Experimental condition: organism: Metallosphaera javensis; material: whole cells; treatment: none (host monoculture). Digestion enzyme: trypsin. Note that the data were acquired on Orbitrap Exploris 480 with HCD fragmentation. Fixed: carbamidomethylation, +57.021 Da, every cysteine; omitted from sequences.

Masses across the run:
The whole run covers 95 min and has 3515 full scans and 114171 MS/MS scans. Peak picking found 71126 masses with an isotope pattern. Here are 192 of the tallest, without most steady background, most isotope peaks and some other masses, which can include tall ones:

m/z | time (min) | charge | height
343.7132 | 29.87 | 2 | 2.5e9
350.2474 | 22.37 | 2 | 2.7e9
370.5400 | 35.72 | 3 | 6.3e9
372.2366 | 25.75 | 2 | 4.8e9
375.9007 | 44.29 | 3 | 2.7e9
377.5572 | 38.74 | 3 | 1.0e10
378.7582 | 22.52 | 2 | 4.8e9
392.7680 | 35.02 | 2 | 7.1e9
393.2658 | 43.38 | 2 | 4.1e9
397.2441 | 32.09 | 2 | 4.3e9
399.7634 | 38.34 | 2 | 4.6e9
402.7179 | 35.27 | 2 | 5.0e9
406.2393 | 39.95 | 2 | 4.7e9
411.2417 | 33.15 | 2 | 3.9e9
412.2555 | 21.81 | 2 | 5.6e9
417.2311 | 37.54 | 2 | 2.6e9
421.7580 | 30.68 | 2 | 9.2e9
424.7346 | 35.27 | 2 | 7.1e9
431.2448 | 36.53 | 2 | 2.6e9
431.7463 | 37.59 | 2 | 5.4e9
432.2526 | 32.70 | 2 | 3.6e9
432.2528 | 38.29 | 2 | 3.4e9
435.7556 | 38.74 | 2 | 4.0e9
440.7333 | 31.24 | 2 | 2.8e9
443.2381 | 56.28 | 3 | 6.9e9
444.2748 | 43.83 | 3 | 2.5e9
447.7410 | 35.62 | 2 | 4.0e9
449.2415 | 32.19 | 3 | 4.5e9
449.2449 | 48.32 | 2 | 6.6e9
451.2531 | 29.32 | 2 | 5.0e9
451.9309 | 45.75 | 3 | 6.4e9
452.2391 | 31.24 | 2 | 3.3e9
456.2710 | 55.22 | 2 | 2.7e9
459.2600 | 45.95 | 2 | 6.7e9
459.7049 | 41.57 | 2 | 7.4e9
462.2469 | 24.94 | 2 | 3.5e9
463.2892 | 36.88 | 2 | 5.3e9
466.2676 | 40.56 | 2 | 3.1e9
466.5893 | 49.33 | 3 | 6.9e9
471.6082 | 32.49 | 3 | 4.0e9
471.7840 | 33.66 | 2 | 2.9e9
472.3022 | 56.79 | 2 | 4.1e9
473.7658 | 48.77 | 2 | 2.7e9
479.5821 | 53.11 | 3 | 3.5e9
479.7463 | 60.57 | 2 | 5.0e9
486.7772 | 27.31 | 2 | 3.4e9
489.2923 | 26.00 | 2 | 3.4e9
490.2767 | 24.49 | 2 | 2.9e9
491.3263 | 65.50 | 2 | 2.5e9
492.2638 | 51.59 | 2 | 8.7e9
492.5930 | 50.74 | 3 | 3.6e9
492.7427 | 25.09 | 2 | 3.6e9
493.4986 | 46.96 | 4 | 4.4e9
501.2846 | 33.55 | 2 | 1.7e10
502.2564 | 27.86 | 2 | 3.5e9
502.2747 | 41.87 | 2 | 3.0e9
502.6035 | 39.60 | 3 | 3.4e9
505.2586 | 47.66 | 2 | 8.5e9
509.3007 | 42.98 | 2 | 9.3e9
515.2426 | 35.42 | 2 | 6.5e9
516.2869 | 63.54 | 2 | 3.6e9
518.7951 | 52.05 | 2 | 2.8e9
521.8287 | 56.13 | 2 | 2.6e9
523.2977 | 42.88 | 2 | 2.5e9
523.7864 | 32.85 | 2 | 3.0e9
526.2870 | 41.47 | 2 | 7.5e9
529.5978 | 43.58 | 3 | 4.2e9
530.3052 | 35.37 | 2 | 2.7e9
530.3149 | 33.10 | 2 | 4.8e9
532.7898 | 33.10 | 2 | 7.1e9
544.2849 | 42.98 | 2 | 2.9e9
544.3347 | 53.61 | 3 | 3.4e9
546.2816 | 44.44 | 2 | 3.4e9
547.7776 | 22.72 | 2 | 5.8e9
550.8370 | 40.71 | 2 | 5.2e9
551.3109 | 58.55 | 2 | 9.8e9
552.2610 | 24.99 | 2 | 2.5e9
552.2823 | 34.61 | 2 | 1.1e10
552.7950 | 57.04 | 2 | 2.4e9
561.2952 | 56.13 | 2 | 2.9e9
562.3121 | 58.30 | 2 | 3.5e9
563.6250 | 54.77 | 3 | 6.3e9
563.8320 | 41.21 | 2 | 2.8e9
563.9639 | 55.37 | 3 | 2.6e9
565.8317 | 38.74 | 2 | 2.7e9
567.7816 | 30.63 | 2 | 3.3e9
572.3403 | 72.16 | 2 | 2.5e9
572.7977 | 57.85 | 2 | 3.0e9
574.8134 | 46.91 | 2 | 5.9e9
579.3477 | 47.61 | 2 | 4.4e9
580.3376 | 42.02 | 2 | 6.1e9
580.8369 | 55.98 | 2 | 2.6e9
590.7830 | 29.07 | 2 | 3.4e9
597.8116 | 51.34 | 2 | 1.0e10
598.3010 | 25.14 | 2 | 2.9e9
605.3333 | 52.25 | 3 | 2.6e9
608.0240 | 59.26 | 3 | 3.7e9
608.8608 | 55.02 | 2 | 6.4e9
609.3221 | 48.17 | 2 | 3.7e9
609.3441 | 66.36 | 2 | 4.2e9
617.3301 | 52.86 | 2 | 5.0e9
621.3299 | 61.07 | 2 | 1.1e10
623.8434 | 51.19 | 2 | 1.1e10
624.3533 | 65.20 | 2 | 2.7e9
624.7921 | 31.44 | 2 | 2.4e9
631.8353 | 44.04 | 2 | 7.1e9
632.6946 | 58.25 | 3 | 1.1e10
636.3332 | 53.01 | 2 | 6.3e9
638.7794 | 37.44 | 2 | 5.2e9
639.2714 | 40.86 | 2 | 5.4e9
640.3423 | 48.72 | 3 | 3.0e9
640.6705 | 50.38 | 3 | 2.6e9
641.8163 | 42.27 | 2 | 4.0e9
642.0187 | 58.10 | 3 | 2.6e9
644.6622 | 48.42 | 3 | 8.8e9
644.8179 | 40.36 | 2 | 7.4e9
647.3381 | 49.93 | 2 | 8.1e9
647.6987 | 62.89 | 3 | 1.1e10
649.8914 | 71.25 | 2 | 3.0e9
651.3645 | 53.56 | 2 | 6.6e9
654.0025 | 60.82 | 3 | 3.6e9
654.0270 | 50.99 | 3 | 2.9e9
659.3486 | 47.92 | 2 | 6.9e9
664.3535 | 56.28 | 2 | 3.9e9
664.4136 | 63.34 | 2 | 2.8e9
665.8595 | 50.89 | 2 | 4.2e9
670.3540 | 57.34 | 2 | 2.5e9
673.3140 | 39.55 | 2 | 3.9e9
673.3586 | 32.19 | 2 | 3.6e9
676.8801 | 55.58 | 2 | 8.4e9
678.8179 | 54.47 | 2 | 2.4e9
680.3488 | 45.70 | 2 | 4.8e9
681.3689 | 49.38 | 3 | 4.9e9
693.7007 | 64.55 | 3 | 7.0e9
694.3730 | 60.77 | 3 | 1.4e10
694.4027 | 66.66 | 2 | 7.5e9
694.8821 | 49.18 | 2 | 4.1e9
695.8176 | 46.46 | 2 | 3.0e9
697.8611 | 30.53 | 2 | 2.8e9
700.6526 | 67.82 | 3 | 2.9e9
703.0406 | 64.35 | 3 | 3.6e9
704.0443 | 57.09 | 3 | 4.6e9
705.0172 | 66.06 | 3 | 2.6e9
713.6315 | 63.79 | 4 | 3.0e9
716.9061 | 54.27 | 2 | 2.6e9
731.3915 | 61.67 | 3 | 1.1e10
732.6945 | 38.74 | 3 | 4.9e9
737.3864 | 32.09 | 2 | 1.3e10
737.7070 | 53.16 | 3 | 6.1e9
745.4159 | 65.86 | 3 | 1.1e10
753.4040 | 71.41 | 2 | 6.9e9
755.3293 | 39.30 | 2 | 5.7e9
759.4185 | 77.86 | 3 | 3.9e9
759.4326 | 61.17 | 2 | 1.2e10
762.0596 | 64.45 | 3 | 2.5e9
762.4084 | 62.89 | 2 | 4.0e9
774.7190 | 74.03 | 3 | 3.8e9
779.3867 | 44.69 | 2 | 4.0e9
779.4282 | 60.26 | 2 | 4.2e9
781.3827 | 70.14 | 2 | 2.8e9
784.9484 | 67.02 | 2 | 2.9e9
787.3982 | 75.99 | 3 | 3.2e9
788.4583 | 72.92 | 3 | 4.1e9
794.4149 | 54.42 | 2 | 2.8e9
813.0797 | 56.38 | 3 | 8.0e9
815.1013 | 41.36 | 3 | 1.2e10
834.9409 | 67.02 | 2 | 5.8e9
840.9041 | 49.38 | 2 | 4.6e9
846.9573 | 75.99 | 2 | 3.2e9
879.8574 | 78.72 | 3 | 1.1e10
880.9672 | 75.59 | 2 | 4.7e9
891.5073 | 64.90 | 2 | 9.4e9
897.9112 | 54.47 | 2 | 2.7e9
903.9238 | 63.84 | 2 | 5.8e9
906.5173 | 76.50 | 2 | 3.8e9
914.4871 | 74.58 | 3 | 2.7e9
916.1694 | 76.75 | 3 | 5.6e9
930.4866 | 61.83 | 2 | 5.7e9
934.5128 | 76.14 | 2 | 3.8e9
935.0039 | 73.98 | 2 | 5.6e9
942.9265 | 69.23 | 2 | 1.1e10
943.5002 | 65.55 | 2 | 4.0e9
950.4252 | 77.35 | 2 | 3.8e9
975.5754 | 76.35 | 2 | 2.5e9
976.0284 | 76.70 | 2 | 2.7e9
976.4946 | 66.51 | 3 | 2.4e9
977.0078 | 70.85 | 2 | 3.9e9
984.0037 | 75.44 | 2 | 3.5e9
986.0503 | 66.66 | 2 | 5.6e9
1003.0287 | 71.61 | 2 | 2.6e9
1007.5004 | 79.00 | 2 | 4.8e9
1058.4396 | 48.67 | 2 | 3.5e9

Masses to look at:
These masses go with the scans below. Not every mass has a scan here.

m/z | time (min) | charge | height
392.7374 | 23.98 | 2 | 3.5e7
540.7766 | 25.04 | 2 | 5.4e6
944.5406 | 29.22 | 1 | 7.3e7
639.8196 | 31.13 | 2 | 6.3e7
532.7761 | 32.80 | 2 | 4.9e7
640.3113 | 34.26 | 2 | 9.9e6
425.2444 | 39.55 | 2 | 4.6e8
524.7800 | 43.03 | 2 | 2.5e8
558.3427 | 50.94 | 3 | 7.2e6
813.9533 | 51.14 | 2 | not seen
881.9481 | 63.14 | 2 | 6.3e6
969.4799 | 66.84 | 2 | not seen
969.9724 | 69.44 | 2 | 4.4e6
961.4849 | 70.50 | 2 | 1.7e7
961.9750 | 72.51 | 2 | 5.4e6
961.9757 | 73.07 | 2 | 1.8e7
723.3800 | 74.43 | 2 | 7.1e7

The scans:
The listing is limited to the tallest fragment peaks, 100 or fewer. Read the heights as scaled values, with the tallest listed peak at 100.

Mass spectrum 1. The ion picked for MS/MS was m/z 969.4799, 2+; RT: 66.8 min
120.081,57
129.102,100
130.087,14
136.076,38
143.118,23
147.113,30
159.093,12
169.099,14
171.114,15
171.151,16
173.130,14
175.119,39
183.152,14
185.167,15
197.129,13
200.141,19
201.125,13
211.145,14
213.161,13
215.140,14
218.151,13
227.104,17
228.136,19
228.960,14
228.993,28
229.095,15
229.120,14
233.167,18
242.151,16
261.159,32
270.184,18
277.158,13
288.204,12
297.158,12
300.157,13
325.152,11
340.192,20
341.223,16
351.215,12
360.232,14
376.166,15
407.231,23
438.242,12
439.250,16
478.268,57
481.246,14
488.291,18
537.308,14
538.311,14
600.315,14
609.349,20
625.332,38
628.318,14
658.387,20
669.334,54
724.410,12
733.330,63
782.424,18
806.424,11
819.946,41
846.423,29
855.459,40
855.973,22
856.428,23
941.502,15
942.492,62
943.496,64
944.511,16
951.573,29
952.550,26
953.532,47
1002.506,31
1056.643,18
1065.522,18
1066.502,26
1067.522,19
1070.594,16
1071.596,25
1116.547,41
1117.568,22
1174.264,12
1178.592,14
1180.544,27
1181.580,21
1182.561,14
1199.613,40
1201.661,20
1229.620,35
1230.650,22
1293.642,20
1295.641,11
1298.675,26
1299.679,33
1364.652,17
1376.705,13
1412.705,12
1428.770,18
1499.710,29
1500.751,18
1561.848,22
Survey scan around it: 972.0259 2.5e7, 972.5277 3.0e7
First choice: VGINNFLNGYLPAENM[Oxidation]R
Estimated confidence: fairly confident, 90%
Competing matches: none in contention
Interpreted peaks: 120.081 is immonium F; 129.102 is a2; 136.076 is immonium Y; 175.119 is y1; 270.184 is b3; 481.246 is b5-NH3; 628.318 is b6-NH3; 669.334 is y6-CH4SO; 733.330 is y6; 846.423 is y7; 1002.506 is y9-CH4SO; 1066.502 is y9; 1116.547 is y10-CH4SO; 1180.544 is y10; 1293.642 is y11; 1376.705 is y12-CH4SO

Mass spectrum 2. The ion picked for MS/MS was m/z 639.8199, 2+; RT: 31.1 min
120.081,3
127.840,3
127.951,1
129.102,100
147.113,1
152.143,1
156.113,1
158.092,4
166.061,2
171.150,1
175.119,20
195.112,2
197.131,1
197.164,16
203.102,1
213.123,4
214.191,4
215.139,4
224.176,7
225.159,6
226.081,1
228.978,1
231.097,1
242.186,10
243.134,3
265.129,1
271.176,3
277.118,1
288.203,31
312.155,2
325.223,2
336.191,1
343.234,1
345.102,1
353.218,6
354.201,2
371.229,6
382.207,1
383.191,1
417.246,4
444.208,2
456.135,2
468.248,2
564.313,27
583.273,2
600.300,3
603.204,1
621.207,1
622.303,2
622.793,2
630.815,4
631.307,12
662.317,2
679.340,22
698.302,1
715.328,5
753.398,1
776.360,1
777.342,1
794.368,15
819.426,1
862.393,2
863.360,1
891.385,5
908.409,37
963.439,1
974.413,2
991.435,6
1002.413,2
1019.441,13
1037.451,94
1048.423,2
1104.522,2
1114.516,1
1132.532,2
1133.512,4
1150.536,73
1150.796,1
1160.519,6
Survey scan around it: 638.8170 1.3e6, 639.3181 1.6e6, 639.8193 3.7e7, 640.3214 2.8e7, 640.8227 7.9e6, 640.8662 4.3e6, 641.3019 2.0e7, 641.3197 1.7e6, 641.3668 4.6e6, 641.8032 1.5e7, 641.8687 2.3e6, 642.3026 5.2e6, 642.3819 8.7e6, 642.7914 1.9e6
First choice: KLENDDFELR
Estimated confidence: confident, 99%
Competing matches: none in contention
Interpreted peaks: 120.081 is immonium F; 158.092 is y1-NH3; 175.119 is y1; 214.191 is a2; 215.139 is int(LE-CO); 224.176 is b2-H2O; 225.159 is b2-NH3; 242.186 is b2; 243.134 is int(LE); 271.176 is y2-NH3; 277.118 is int(FE); 288.203 is y2; 343.234 is a3; 345.102 is int(NDD); 353.218 is b3-H2O; 354.201 is b3-NH3; 371.229 is b3; 417.246 is y3; 468.248 is b4-NH3; 564.313 is y4; 583.273 is b5-NH3; 600.300 is b5; 630.815 is precursor-H2O 2+; 631.307 is precursor-NH3 2+; 662.317 is y5-NH3; 679.340 is y5; 698.302 is b6-NH3; 715.328 is b6; 776.360 is y6-H2O; 777.342 is y6-NH3; 794.368 is y6; 862.393 is b7; 891.385 is y7-NH3; 908.409 is y7; 963.439 is a8; 974.413 is b8-NH3; 991.435 is b8; 1019.441 is y8-H2O; 1037.451 is y8; 1104.522 is b9; 1132.532 is y9-H2O; 1133.512 is y9-NH3; 1150.536 is y9

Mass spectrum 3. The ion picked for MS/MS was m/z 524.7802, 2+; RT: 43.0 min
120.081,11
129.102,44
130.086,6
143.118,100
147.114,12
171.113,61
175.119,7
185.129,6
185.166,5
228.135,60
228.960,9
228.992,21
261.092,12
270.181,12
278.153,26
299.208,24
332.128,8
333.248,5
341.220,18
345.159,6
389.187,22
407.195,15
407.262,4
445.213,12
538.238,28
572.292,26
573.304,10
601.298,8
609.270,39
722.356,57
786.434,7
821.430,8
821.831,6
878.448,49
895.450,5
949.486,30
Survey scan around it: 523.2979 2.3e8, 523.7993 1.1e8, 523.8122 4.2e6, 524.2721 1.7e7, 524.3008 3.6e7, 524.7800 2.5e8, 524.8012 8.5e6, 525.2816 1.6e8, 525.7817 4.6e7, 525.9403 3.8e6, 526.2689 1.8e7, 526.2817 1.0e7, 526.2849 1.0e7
First choice: VAGVLAMEMK
Estimated confidence: confident, 99%
Competing matches: none in contention
Interpreted peaks: 129.102 is y1-H2O; 130.086 is y1-NH3; 143.118 is a2; 147.114 is y1; 171.113 is b2; 185.129 is int(LA); 228.135 is b3; 261.092 is int(ME); 270.181 is int(GVL); 278.153 is y2; 332.128 is int(AME); 341.220 is int(AGVL); 389.187 is y3-H2O; 407.195 is y3; 445.213 is int(LAME); 538.238 is y4; 609.270 is y5; 722.356 is y6; 821.430 is y7; 878.448 is y8; 949.486 is y9

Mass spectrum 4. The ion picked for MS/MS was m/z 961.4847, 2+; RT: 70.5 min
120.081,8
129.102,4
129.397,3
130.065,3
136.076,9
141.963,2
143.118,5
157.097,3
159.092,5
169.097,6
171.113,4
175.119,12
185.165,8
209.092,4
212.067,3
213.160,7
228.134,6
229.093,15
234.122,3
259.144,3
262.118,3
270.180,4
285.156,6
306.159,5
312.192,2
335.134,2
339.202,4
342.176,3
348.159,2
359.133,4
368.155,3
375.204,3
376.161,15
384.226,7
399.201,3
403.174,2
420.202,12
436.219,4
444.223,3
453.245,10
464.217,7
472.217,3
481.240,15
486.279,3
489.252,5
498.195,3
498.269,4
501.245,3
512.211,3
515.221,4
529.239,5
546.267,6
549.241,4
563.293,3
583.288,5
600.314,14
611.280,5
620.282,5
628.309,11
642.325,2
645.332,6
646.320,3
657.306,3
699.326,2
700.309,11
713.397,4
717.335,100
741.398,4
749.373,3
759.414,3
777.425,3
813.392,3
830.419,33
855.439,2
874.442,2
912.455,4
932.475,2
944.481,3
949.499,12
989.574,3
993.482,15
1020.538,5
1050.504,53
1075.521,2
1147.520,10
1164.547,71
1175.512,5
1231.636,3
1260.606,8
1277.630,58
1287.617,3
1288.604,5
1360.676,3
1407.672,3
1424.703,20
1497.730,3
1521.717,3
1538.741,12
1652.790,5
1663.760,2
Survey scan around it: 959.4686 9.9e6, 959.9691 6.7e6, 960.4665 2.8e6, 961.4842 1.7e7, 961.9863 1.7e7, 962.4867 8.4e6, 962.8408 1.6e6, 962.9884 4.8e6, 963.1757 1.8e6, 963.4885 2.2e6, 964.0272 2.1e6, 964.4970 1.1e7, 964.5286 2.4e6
Relative to scan 1, this peptide measures about 15.99 Da lighter. The peaks in common include that scan's b3 and y1. Moved by the same mass: scan 1's y6 to 717.335, y7 to 830.419, y9 to 1050.504, y10 to 1164.547, y11 to 1277.630.
First choice: VGINNFLNGYLPAENMR
Estimated confidence: confident, 99%
Competing matches: none in contention
Interpreted peaks: 120.081 is immonium F; 129.102 is a2; 136.076 is immonium Y; 143.118 is int(GI-CO); 157.097 is b2; 169.097 is int(PA); 171.113 is int(GI); 175.119 is y1; 228.134 is int(IN); 229.093 is int(NN); 234.122 is int(NF-CO); 262.118 is int(NF); 270.180 is b3; 285.156 is int(GIN); 306.159 is y2; 335.134 is int(NGY); 342.176 is int(INN); 375.204 is int(NFL); 376.161 is int(NNF); 384.226 is b4; 399.201 is int(GINN); 403.174 is y3-NH3; 420.202 is y3; 481.240 is b5-NH3; 498.269 is b5; 549.241 is y4; 620.282 is y5; 628.309 is b6-NH3; 645.332 is b6; 699.326 is y6-H2O; 700.309 is y6-NH3; 717.335 is y6; 741.398 is b7-NH3; 813.392 is y7-NH3; 830.419 is y7; 855.439 is b8-NH3; 912.455 is b9-NH3; 993.482 is y8; 1050.504 is y9; 1075.521 is b10-NH3; 1147.520 is y10-NH3; 1164.547 is y10; 1260.606 is y11-NH3; 1277.630 is y11; 1407.672 is y12-NH3; 1424.703 is y12; 1521.717 is y13-NH3; 1538.741 is y13; 1652.790 is y14

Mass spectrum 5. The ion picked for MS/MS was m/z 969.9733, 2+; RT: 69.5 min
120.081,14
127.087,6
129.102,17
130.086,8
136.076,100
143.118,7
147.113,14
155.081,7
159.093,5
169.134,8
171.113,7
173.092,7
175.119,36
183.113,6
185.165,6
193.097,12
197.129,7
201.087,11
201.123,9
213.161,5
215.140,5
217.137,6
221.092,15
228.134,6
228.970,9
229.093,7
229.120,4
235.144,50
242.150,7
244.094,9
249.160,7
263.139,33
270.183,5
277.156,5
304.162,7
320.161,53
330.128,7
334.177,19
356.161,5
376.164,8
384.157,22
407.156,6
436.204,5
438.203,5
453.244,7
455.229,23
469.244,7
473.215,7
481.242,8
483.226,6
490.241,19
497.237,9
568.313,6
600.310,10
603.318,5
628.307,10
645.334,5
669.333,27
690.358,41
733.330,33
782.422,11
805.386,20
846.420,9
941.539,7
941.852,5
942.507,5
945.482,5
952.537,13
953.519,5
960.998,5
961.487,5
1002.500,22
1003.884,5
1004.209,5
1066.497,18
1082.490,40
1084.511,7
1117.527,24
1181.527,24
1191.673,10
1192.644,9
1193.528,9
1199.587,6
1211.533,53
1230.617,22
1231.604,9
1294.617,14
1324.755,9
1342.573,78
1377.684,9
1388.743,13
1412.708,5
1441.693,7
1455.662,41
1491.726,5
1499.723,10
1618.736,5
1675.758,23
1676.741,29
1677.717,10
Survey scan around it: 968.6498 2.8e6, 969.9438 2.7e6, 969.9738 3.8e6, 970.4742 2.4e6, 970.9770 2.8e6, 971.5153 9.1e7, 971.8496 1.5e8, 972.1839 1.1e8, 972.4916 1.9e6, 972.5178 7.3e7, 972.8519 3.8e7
Relative to scan 1, this peptide measures about 0.99 Da heavier. The peaks in common include that scan's b3, y1, y6, y7 and y9. Moved by the same mass: that scan's y10 to 1181.527, y11 to 1294.617.
First choice: VGINNFLN[Deamidated]GYLPAENM[Oxidation]R
Estimated confidence: confident, 98%
Competing matches: none in contention
Interpreted peaks: 120.081 is immonium F; 129.102 is a2; 136.076 is immonium Y; 175.119 is y1; 270.183 is b3; 334.177 is int(GYL); 376.164 is int(NNF); 436.204 is y3; 481.242 is b5-NH3; 628.307 is b6-NH3; 645.334 is b6; 669.333 is y6-CH4SO; 733.330 is y6; 782.422 is y7-CH4SO; 846.420 is y7; 945.482 is y8-CH4SO; 1002.500 is y9-CH4SO; 1066.497 is y9; 1117.527 is y10-CH4SO; 1181.527 is y10; 1230.617 is y11-CH4SO; 1294.617 is y11; 1377.684 is y12-CH4SO; 1441.693 is y12; 1491.726 is y13-CH4SO

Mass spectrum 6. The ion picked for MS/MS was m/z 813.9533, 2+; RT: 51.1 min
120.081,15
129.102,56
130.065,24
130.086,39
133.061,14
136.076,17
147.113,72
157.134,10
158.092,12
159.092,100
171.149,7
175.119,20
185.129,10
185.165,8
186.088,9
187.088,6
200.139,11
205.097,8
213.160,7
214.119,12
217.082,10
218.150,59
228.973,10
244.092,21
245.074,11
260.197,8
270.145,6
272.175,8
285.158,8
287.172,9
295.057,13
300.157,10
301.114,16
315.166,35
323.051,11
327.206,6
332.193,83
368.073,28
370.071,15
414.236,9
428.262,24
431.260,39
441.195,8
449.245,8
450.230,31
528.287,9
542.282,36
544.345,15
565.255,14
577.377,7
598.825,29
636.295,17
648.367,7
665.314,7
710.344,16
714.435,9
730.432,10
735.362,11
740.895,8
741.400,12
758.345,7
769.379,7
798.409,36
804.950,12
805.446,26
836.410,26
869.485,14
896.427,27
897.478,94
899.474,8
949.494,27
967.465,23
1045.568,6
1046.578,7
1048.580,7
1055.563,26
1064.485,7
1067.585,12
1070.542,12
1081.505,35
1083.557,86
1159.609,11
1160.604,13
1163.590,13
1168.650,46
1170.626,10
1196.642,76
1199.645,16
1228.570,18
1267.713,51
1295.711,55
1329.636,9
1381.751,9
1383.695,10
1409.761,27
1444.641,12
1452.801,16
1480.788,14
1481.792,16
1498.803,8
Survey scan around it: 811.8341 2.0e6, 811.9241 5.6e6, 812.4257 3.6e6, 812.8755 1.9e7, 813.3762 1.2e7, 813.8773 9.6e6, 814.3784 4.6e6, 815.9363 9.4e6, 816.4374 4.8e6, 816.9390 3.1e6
First choice: GTIRPGSEVWLVNAK
Estimated confidence: confident, 99%
Competing matches: none in contention
Interpreted peaks: 129.102 is y1-H2O; 130.086 is y1-NH3; 147.113 is y1; 158.092 is int(NA-CO); 159.092 is immonium W; 185.165 is int(LV-CO); 186.088 is int(NA); 200.139 is y2-H2O; 213.160 is int(LV); 214.119 is int(VN); 217.082 is int(SE); 218.150 is y2; 285.158 is int(VNA); 315.166 is y3-NH3; 327.206 is int(LVN); 332.193 is y3; 414.236 is y4-NH3; 428.262 is b4; 431.260 is y4; 449.245 is b9 2+; 542.282 is b10 2+; 544.345 is y5; 598.825 is b11 2+; 740.895 is b14 2+; 741.400 is b14 2+ 13C; 798.409 is b8; 804.950 is precursor-H2O 2+; 805.446 is precursor-NH3 2+; 869.485 is a9; 897.478 is b9; 1045.568 is y9; 1046.578 is y9 13C; 1055.563 is a10; 1083.557 is b10; 1168.650 is a11; 1196.642 is b11; 1199.645 is y11; 1267.713 is a12; 1295.711 is b12; 1381.751 is a13; 1409.761 is b13; 1452.801 is a14; 1480.788 is b14; 1481.792 is b14 13C

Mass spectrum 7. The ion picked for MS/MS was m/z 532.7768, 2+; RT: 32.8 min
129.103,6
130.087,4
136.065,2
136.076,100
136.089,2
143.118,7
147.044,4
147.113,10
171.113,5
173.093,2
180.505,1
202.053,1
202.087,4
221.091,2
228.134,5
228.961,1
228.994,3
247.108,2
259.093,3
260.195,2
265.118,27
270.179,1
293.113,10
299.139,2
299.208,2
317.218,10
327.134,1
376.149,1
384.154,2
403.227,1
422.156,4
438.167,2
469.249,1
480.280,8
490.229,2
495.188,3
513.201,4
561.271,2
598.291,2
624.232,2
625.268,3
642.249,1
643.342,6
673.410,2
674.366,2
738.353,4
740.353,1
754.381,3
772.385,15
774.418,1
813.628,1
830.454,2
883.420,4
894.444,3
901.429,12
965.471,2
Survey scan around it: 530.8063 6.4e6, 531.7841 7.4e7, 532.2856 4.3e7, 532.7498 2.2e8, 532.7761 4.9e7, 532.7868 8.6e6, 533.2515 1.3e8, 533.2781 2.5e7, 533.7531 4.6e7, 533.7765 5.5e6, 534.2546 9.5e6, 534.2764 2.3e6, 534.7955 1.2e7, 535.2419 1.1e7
First choice: VAGVLAM[Oxidation]EMK
Estimated confidence: tentative, 50%
Competing matches: VAGVLAMEM[Oxidation]K, tentative, 40%
Interpreted peaks (first sequence): 129.103 is y1-H2O; 130.087 is y1-NH3; 143.118 is a2; 147.113 is y1; 171.113 is b2; 228.134 is b3; 561.271 is y5-CH4SO; 625.268 is y5; 738.353 is y6; 894.444 is y8; 965.471 is y9
Another precursor seems to contribute: YEEYYGIK, charge 2, m/z 532.75; its peaks: 260.195 is y2; 293.113 is b2; 317.218 is y3; 422.156 is b3; 480.280 is y4; 643.342 is y5; 772.385 is y6; 901.429 is y7

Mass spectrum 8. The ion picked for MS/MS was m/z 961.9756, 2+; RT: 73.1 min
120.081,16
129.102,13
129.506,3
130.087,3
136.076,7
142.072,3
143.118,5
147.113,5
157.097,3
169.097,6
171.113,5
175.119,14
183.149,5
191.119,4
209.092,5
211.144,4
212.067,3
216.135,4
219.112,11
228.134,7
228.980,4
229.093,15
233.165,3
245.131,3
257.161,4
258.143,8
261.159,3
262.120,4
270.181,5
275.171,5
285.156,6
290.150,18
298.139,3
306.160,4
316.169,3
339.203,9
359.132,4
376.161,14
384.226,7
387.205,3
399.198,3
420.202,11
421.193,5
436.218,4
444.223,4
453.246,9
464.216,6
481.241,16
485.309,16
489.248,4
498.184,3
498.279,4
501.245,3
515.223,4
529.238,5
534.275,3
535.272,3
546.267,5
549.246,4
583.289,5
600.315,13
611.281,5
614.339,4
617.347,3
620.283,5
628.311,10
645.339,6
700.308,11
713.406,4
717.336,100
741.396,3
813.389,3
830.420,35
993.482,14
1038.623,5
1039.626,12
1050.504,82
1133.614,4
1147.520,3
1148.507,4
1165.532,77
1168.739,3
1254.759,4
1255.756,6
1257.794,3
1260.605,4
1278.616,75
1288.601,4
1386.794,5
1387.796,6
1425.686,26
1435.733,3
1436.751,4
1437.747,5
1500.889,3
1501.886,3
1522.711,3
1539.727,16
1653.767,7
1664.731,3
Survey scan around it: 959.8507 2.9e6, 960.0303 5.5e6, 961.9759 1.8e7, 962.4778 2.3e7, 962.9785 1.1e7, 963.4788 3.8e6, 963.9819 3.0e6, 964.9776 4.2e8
Against scan 4, this peptide measures about 0.98 Da heavier. The peaks in common include scan 4's y2, y3, y4, y5, y6, y7, y8 and y9. Moved by the same mass: that scan's y10 to 1165.532, y11 to 1278.616, y12 to 1425.686, y13 to 1539.727, y14 to 1653.767.
First choice: VGINNFLN[Deamidated]GYLPAENMR
Estimated confidence: confident, 99%
Competing matches: none in contention
Interpreted peaks: 120.081 is immonium F; 129.102 is a2; 136.076 is immonium Y; 143.118 is int(GI-CO); 157.097 is b2; 169.097 is int(PA); 171.113 is int(GI); 175.119 is y1; 183.149 is int(LP-CO); 211.144 is int(LP); 228.134 is int(IN); 229.093 is int(NN); 233.165 is int(FL-CO); 261.159 is int(FL); 262.120 is int(NF); 270.181 is b3; 285.156 is int(GIN); 298.139 is int(PAE); 306.160 is y2; 376.161 is int(NNF); 384.226 is b4; 399.198 is int(GINN); 420.202 is y3; 481.241 is b5-NH3; 489.248 is int(INNF); 549.246 is y4; 620.283 is y5; 628.311 is b6-NH3; 645.339 is b6; 700.308 is y6-NH3; 717.336 is y6; 741.396 is b7-NH3; 813.389 is y7-NH3; 830.420 is y7; 993.482 is y8; 1050.504 is y9; 1147.520 is y10-H2O; 1148.507 is y10-NH3; 1165.532 is y10; 1260.605 is y11-H2O; 1278.616 is y11; 1425.686 is y12; 1522.711 is y13-NH3; 1539.727 is y13; 1653.767 is y14

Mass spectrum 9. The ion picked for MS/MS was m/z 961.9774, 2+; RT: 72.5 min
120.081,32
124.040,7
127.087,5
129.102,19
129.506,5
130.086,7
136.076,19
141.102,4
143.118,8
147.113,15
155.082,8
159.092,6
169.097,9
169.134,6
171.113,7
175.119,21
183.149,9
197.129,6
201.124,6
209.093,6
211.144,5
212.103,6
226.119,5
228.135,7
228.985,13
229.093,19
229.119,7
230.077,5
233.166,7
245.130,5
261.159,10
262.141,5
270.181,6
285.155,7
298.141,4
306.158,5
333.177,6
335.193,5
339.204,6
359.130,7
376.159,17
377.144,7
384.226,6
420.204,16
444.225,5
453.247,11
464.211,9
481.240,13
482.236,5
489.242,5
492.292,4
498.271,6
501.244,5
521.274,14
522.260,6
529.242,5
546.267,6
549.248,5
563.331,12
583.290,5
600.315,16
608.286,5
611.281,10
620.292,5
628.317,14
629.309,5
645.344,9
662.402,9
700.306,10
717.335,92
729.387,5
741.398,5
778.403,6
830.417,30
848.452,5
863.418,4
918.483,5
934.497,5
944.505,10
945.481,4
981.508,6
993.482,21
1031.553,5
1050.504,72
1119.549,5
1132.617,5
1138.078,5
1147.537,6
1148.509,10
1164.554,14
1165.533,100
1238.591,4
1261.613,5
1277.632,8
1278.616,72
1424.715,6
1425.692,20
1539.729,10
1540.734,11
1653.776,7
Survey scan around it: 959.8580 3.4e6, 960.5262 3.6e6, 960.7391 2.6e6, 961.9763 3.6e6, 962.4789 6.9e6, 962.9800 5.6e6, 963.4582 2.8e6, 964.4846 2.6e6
Same precursor as scan 8. Shared peaks include scan 8's y7, y8, y9, y10, y11, y12, y13 and y14.
First choice: VGINNFLN[Deamidated]GYLPAENMR
Estimated confidence: confident, 99%
Competing matches: none in contention
Interpreted peaks: 120.081 is immonium F; 129.102 is a2; 136.076 is immonium Y; 141.102 is int(PA-CO); 143.118 is int(GI-CO); 169.097 is int(PA); 171.113 is int(GI); 175.119 is y1; 183.149 is int(LP-CO); 201.124 is int(LN[Deamidated]-CO); 211.144 is int(LP); 228.135 is int(IN); 229.093 is int(NN); 229.119 is int(LN[Deamidated]); 233.166 is int(FL-CO); 261.159 is int(FL); 270.181 is b3; 285.155 is int(GIN); 298.141 is int(PAE); 306.158 is y2; 376.159 is int(NNF); 384.226 is b4; 420.204 is y3; 481.240 is b5-NH3; 498.271 is b5; 549.248 is y4; 620.292 is y5; 628.317 is b6-NH3; 645.344 is b6; 700.306 is y6-NH3; 717.335 is y6; 741.398 is b7-NH3; 830.417 is y7; 993.482 is y8; 1050.504 is y9; 1147.537 is y10-H2O; 1148.509 is y10-NH3; 1165.533 is y10; 1278.616 is y11; 1425.692 is y12; 1539.729 is y13; 1540.734 is y13 13C; 1653.776 is y14

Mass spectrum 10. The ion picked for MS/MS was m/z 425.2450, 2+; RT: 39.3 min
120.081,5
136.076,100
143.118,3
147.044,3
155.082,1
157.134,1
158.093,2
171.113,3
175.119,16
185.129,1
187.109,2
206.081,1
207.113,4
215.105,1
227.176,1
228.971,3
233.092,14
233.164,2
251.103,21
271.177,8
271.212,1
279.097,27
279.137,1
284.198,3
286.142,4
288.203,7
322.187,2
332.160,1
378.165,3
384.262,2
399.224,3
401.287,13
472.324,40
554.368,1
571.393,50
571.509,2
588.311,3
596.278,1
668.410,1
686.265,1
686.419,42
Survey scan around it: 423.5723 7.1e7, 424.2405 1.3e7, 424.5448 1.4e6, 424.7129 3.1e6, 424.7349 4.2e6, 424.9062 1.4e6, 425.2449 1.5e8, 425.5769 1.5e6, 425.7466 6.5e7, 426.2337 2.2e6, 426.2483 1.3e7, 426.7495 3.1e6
First choice: YDVAIIR
Estimated confidence: confident, 99%
Competing matches: none in contention
Interpreted peaks: 136.076 is immonium Y; 143.118 is int(VA-CO); 157.134 is int(AI-CO); 158.093 is y1-NH3; 171.113 is int(VA); 175.119 is y1; 185.129 is int(AI); 227.176 is int(II); 251.103 is a2; 271.177 is y2-NH3; 279.097 is b2; 284.198 is int(VAI); 286.142 is int(DVA); 288.203 is y2; 378.165 is b3; 384.262 is y3-NH3; 399.224 is int(DVAI); 401.287 is y3; 472.324 is y4; 554.368 is y5-NH3; 571.393 is y5; 668.410 is y6-H2O; 686.419 is y6

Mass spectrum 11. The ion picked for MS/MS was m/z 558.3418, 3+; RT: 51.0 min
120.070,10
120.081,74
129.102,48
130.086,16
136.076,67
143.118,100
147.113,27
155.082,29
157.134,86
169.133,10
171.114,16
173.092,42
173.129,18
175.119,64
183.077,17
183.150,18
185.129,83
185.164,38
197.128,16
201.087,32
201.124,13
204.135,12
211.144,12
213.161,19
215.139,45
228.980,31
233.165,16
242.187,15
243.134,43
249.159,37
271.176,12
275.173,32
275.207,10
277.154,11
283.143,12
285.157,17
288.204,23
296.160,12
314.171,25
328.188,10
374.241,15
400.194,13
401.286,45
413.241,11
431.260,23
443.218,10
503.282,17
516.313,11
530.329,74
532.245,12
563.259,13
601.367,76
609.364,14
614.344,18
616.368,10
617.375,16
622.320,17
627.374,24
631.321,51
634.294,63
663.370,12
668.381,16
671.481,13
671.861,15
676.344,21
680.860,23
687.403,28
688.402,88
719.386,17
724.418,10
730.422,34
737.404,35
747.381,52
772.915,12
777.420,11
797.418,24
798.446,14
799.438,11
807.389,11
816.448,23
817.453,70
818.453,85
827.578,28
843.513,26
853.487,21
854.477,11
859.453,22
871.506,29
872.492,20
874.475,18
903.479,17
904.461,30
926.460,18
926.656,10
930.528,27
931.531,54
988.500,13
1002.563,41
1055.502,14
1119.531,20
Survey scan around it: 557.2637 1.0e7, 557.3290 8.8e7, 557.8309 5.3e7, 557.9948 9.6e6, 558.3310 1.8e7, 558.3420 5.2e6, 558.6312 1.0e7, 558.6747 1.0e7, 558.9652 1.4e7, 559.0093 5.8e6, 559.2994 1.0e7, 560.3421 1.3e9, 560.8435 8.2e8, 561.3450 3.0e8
First choice: RAGDYAIVGVAVLLKK
Estimated confidence: fairly confident, 90%
Competing matches: none in contention
Interpreted peaks: 129.102 is y1-H2O; 130.086 is y1-NH3; 136.076 is immonium Y; 147.113 is y1; 275.207 is y2; 400.194 is b4; 563.259 is b5; 634.294 is b6; 671.481 is y6; 719.386 is a7; 747.381 is b7; 827.578 is y8; 903.479 is b9; 926.656 is y9
Another precursor seems to contribute: LAIEALEVAGK, charge 2, m/z 557.33; its peaks: 185.129 is b2; 204.135 is y2; 275.173 is y3; 374.241 is y4; 503.282 is y5; 616.368 is y6; 687.403 is y7; 816.448 is y8

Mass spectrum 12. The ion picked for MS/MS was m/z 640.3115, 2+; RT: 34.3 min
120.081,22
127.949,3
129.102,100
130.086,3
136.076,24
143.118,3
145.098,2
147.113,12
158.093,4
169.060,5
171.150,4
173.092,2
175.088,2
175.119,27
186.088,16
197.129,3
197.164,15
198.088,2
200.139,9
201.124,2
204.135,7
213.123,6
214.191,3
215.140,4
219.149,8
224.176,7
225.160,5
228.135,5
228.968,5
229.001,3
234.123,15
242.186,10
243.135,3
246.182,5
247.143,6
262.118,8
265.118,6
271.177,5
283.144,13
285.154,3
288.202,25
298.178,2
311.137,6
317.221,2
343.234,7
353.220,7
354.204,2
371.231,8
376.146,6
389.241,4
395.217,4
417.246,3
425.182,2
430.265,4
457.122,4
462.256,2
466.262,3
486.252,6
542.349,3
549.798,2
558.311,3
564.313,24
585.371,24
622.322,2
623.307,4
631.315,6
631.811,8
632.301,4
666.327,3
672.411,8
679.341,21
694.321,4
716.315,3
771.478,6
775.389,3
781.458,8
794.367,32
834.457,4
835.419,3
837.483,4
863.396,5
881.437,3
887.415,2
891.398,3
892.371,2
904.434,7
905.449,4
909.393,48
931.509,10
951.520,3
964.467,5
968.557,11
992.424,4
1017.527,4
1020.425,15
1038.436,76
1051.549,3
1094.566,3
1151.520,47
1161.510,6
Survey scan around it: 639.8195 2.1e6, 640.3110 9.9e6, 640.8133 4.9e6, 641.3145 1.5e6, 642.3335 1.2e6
Compared with scan 2, the neutral mass is about 0.98 Da heavier. The peaks in common include scan 2's b2, b3, y1, y2, y3, y4, y5 and y6. Shifted by that mass: scan 2's b6 to 716.315, b8 to 992.424, y7 to 909.393, y8 to 1038.436, y9 to 1151.520.
First choice: KLEN[Deamidated]DDFELR
Estimated confidence: confident, 99%
Competing matches: none in contention
Interpreted peaks: 120.081 is immonium F; 158.093 is y1-NH3; 175.119 is y1; 214.191 is a2; 215.140 is int(LE-CO); 224.176 is b2-H2O; 225.160 is b2-NH3; 242.186 is b2; 243.135 is int(LE); 271.177 is y2-NH3; 288.202 is y2; 343.234 is a3; 353.220 is b3-H2O; 354.204 is b3-NH3; 371.231 is b3; 417.246 is y3; 486.252 is b4; 564.313 is y4; 679.341 is y5; 716.315 is b6; 794.367 is y6; 892.371 is y7-NH3; 909.393 is y7; 992.424 is b8; 1020.425 is y8-H2O; 1038.436 is y8; 1151.520 is y9

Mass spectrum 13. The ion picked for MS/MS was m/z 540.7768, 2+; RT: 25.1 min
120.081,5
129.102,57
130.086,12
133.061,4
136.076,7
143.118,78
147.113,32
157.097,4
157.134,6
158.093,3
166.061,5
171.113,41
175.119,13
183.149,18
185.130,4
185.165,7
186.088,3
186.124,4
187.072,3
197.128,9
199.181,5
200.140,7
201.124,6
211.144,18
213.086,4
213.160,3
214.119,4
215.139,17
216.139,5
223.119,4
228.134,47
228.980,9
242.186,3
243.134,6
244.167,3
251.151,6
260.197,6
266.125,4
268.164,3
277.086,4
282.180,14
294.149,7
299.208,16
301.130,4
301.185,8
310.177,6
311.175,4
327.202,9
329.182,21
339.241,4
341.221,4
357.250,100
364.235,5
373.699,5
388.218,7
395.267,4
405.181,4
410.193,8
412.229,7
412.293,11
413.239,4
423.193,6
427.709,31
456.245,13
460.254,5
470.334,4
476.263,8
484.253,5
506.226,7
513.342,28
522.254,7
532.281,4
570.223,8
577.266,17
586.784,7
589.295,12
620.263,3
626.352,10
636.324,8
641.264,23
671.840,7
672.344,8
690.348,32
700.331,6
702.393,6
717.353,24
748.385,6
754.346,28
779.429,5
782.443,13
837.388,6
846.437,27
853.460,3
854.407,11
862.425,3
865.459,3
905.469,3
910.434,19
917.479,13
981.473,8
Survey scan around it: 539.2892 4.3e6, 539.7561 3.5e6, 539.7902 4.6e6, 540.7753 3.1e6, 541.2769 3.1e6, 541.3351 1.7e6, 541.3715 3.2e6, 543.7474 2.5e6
Compared with scan 3, the neutral mass is about 31.99 Da heavier. Shared peaks include scan 3's b2, b3 and y1. Shifted by that mass: scan 3's y4 to 570.223, y5 to 641.264, y6 to 754.346, y8 to 910.434, y9 to 981.473.
First choice: VAGVLAM[Oxidation]EM[Oxidation]K
Estimated confidence: confident, 99%
Competing matches: none in contention
Interpreted peaks: 129.102 is y1-H2O; 130.086 is y1-NH3; 143.118 is a2; 147.113 is y1; 171.113 is b2; 200.140 is a3; 228.134 is b3; 294.149 is y2; 299.208 is a4; 327.202 is b4; 341.221 is int(AGVL); 405.181 is y3-H2O; 423.193 is y3; 506.226 is y4-CH4SO; 570.223 is y4; 577.266 is y5-CH4SO; 641.264 is y5; 690.348 is y6-CH4SO; 754.346 is y6; 846.437 is y8-CH4SO; 910.434 is y8; 917.479 is y9-CH4SO; 981.473 is y9

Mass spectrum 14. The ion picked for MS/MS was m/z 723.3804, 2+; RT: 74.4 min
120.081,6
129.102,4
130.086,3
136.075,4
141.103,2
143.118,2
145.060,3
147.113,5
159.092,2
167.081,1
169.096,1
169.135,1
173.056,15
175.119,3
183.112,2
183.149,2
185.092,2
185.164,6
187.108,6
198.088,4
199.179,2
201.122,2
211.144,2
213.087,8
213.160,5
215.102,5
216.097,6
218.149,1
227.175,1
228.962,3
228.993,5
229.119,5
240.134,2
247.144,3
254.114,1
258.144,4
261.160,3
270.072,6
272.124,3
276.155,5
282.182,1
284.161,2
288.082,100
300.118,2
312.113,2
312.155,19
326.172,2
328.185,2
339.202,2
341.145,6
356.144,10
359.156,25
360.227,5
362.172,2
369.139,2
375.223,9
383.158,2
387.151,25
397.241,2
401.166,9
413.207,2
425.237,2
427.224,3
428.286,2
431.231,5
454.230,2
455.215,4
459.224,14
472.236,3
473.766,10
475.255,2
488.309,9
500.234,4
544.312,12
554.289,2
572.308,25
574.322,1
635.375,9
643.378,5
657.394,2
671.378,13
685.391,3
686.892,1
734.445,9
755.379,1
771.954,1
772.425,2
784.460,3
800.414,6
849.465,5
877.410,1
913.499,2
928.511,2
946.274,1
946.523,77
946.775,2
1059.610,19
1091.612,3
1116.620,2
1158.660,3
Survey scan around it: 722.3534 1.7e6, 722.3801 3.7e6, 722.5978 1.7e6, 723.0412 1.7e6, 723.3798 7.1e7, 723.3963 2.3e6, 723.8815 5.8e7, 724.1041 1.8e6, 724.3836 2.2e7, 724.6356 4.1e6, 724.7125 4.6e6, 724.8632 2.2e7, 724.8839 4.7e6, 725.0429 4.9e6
First choice: DGDVLPDVFLVEK
Estimated confidence: confident, 99%
Competing matches: none in contention
Interpreted peaks: 120.081 is immonium F; 129.102 is y1-H2O; 130.086 is y1-NH3; 145.060 is a2; 147.113 is y1; 173.056 is b2; 183.149 is int(LP-CO); 185.092 is int(PD-CO); 185.164 is int(VL-CO); 187.108 is int(DV-CO); 201.122 is int(VE-CO); 211.144 is int(LP); 213.087 is int(PD); 213.160 is int(VL); 215.102 is int(DV); 229.119 is int(VE); 247.144 is int(VF); 258.144 is y2-H2O; 261.160 is int(FL); 270.072 is b3-H2O; 272.124 is int(GDV); 276.155 is y2; 288.082 is b3; 312.155 is int(PDV); 326.172 is int(LPD); 328.185 is int(DVL); 359.156 is a4; 360.227 is int(VFL); 362.172 is int(DVF); 369.139 is b4-H2O; 375.223 is y3; 387.151 is b4; 425.237 is y7 2+; 459.224 is int(PDVF); 472.236 is a5; 473.766 is y8 2+; 475.255 is int(DVFL); 488.309 is y4; 500.234 is b5; 572.308 is int(PDVFL); 635.375 is y5; 671.378 is int(PDVFLV); 734.445 is y6; 849.465 is y7; 928.511 is y8-H2O; 946.523 is y8; 1059.610 is y9

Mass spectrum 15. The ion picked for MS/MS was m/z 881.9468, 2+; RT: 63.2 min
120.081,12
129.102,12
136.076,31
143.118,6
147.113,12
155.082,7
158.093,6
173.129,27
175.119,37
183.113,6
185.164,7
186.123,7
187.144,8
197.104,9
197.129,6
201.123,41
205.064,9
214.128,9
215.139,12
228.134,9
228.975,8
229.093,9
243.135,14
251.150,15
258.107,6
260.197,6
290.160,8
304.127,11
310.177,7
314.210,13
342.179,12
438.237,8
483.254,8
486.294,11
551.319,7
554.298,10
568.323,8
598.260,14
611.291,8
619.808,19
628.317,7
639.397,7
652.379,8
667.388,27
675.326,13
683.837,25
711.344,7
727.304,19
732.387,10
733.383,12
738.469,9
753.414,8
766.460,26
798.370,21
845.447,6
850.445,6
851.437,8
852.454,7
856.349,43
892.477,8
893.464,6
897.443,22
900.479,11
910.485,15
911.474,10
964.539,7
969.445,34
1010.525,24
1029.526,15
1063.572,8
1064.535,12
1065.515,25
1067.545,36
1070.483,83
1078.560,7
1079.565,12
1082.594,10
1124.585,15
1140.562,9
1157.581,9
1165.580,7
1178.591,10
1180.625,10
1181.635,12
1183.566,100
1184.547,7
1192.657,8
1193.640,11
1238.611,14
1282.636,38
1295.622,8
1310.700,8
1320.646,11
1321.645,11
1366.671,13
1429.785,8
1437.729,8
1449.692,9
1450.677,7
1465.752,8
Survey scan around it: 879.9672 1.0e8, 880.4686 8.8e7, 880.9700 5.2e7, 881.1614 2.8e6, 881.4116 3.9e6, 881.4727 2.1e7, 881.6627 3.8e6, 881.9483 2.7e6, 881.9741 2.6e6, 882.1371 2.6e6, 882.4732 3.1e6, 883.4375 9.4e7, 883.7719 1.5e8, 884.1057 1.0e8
First choice: SLIEYQEFTTLQYK
Estimated confidence: confident, 99%
Competing matches: none in contention
Interpreted peaks: 120.081 is immonium F; 129.102 is y1-H2O; 136.076 is immonium Y; 147.113 is y1; 173.129 is a2; 183.113 is b2-H2O; 201.123 is b2; 310.177 is y2; 314.210 is b3; 438.237 is y3; 551.319 is y4; 753.414 is y6; 900.479 is y7; 1029.526 is y8; 1140.562 is y9-NH3; 1157.581 is y9; 1320.646 is y10; 1321.645 is y10 13C; 1449.692 is y11

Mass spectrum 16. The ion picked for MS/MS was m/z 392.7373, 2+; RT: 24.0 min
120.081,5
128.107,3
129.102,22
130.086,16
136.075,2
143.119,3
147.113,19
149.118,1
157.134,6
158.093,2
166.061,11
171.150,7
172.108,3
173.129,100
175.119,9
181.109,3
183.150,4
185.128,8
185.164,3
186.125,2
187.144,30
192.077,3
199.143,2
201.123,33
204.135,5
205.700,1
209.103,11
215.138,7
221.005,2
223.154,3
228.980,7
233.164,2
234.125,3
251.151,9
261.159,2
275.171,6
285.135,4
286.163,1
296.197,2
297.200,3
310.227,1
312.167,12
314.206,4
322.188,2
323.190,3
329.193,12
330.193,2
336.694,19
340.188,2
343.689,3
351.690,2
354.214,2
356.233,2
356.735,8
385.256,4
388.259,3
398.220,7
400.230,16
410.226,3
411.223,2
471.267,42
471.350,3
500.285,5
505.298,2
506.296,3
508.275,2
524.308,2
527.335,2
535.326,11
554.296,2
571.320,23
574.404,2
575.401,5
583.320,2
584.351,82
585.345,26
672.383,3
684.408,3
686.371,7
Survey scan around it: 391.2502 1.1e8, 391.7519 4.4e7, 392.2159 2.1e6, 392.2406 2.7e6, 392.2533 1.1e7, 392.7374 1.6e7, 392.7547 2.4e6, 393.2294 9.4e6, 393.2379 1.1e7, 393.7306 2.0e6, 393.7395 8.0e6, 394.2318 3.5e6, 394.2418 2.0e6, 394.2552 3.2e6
First choice: TVLAAPGR
Estimated confidence: leaning, 70%
Competing matches: none in contention
Interpreted peaks: 157.134 is int(LA-CO); 158.093 is y1-NH3; 173.129 is a2; 175.119 is y1; 185.128 is int(LA); 201.123 is b2; 296.197 is b3-H2O; 312.167 is y3-NH3; 314.206 is b3; 329.193 is y3; 400.230 is y4; 471.267 is y5; 535.326 is b6-H2O; 584.351 is y6

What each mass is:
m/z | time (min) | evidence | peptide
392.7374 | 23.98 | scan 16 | TVLAAPGR (uncertain)
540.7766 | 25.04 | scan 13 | VAGVLAM[Oxidation]EM[Oxidation]K
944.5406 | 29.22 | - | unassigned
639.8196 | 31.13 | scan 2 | KLENDDFELR
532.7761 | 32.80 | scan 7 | VAGVLAM[Oxidation]EMK (site uncertain)
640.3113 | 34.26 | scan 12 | KLEN[Deamidated]DDFELR
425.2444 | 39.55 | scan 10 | YDVAIIR
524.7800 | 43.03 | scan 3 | VAGVLAMEMK
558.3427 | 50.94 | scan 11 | RAGDYAIVGVAVLLKK
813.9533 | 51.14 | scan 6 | GTIRPGSEVWLVNAK
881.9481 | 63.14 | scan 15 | SLIEYQEFTTLQYK
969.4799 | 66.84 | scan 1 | VGINNFLNGYLPAENM[Oxidation]R
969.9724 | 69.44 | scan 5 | VGINNFLN[Deamidated]GYLPAENM[Oxidation]R
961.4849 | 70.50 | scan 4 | VGINNFLNGYLPAENMR
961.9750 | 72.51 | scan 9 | VGINNFLN[Deamidated]GYLPAENMR
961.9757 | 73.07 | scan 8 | VGINNFLN[Deamidated]GYLPAENMR
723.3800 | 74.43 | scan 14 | DGDVLPDVFLVEK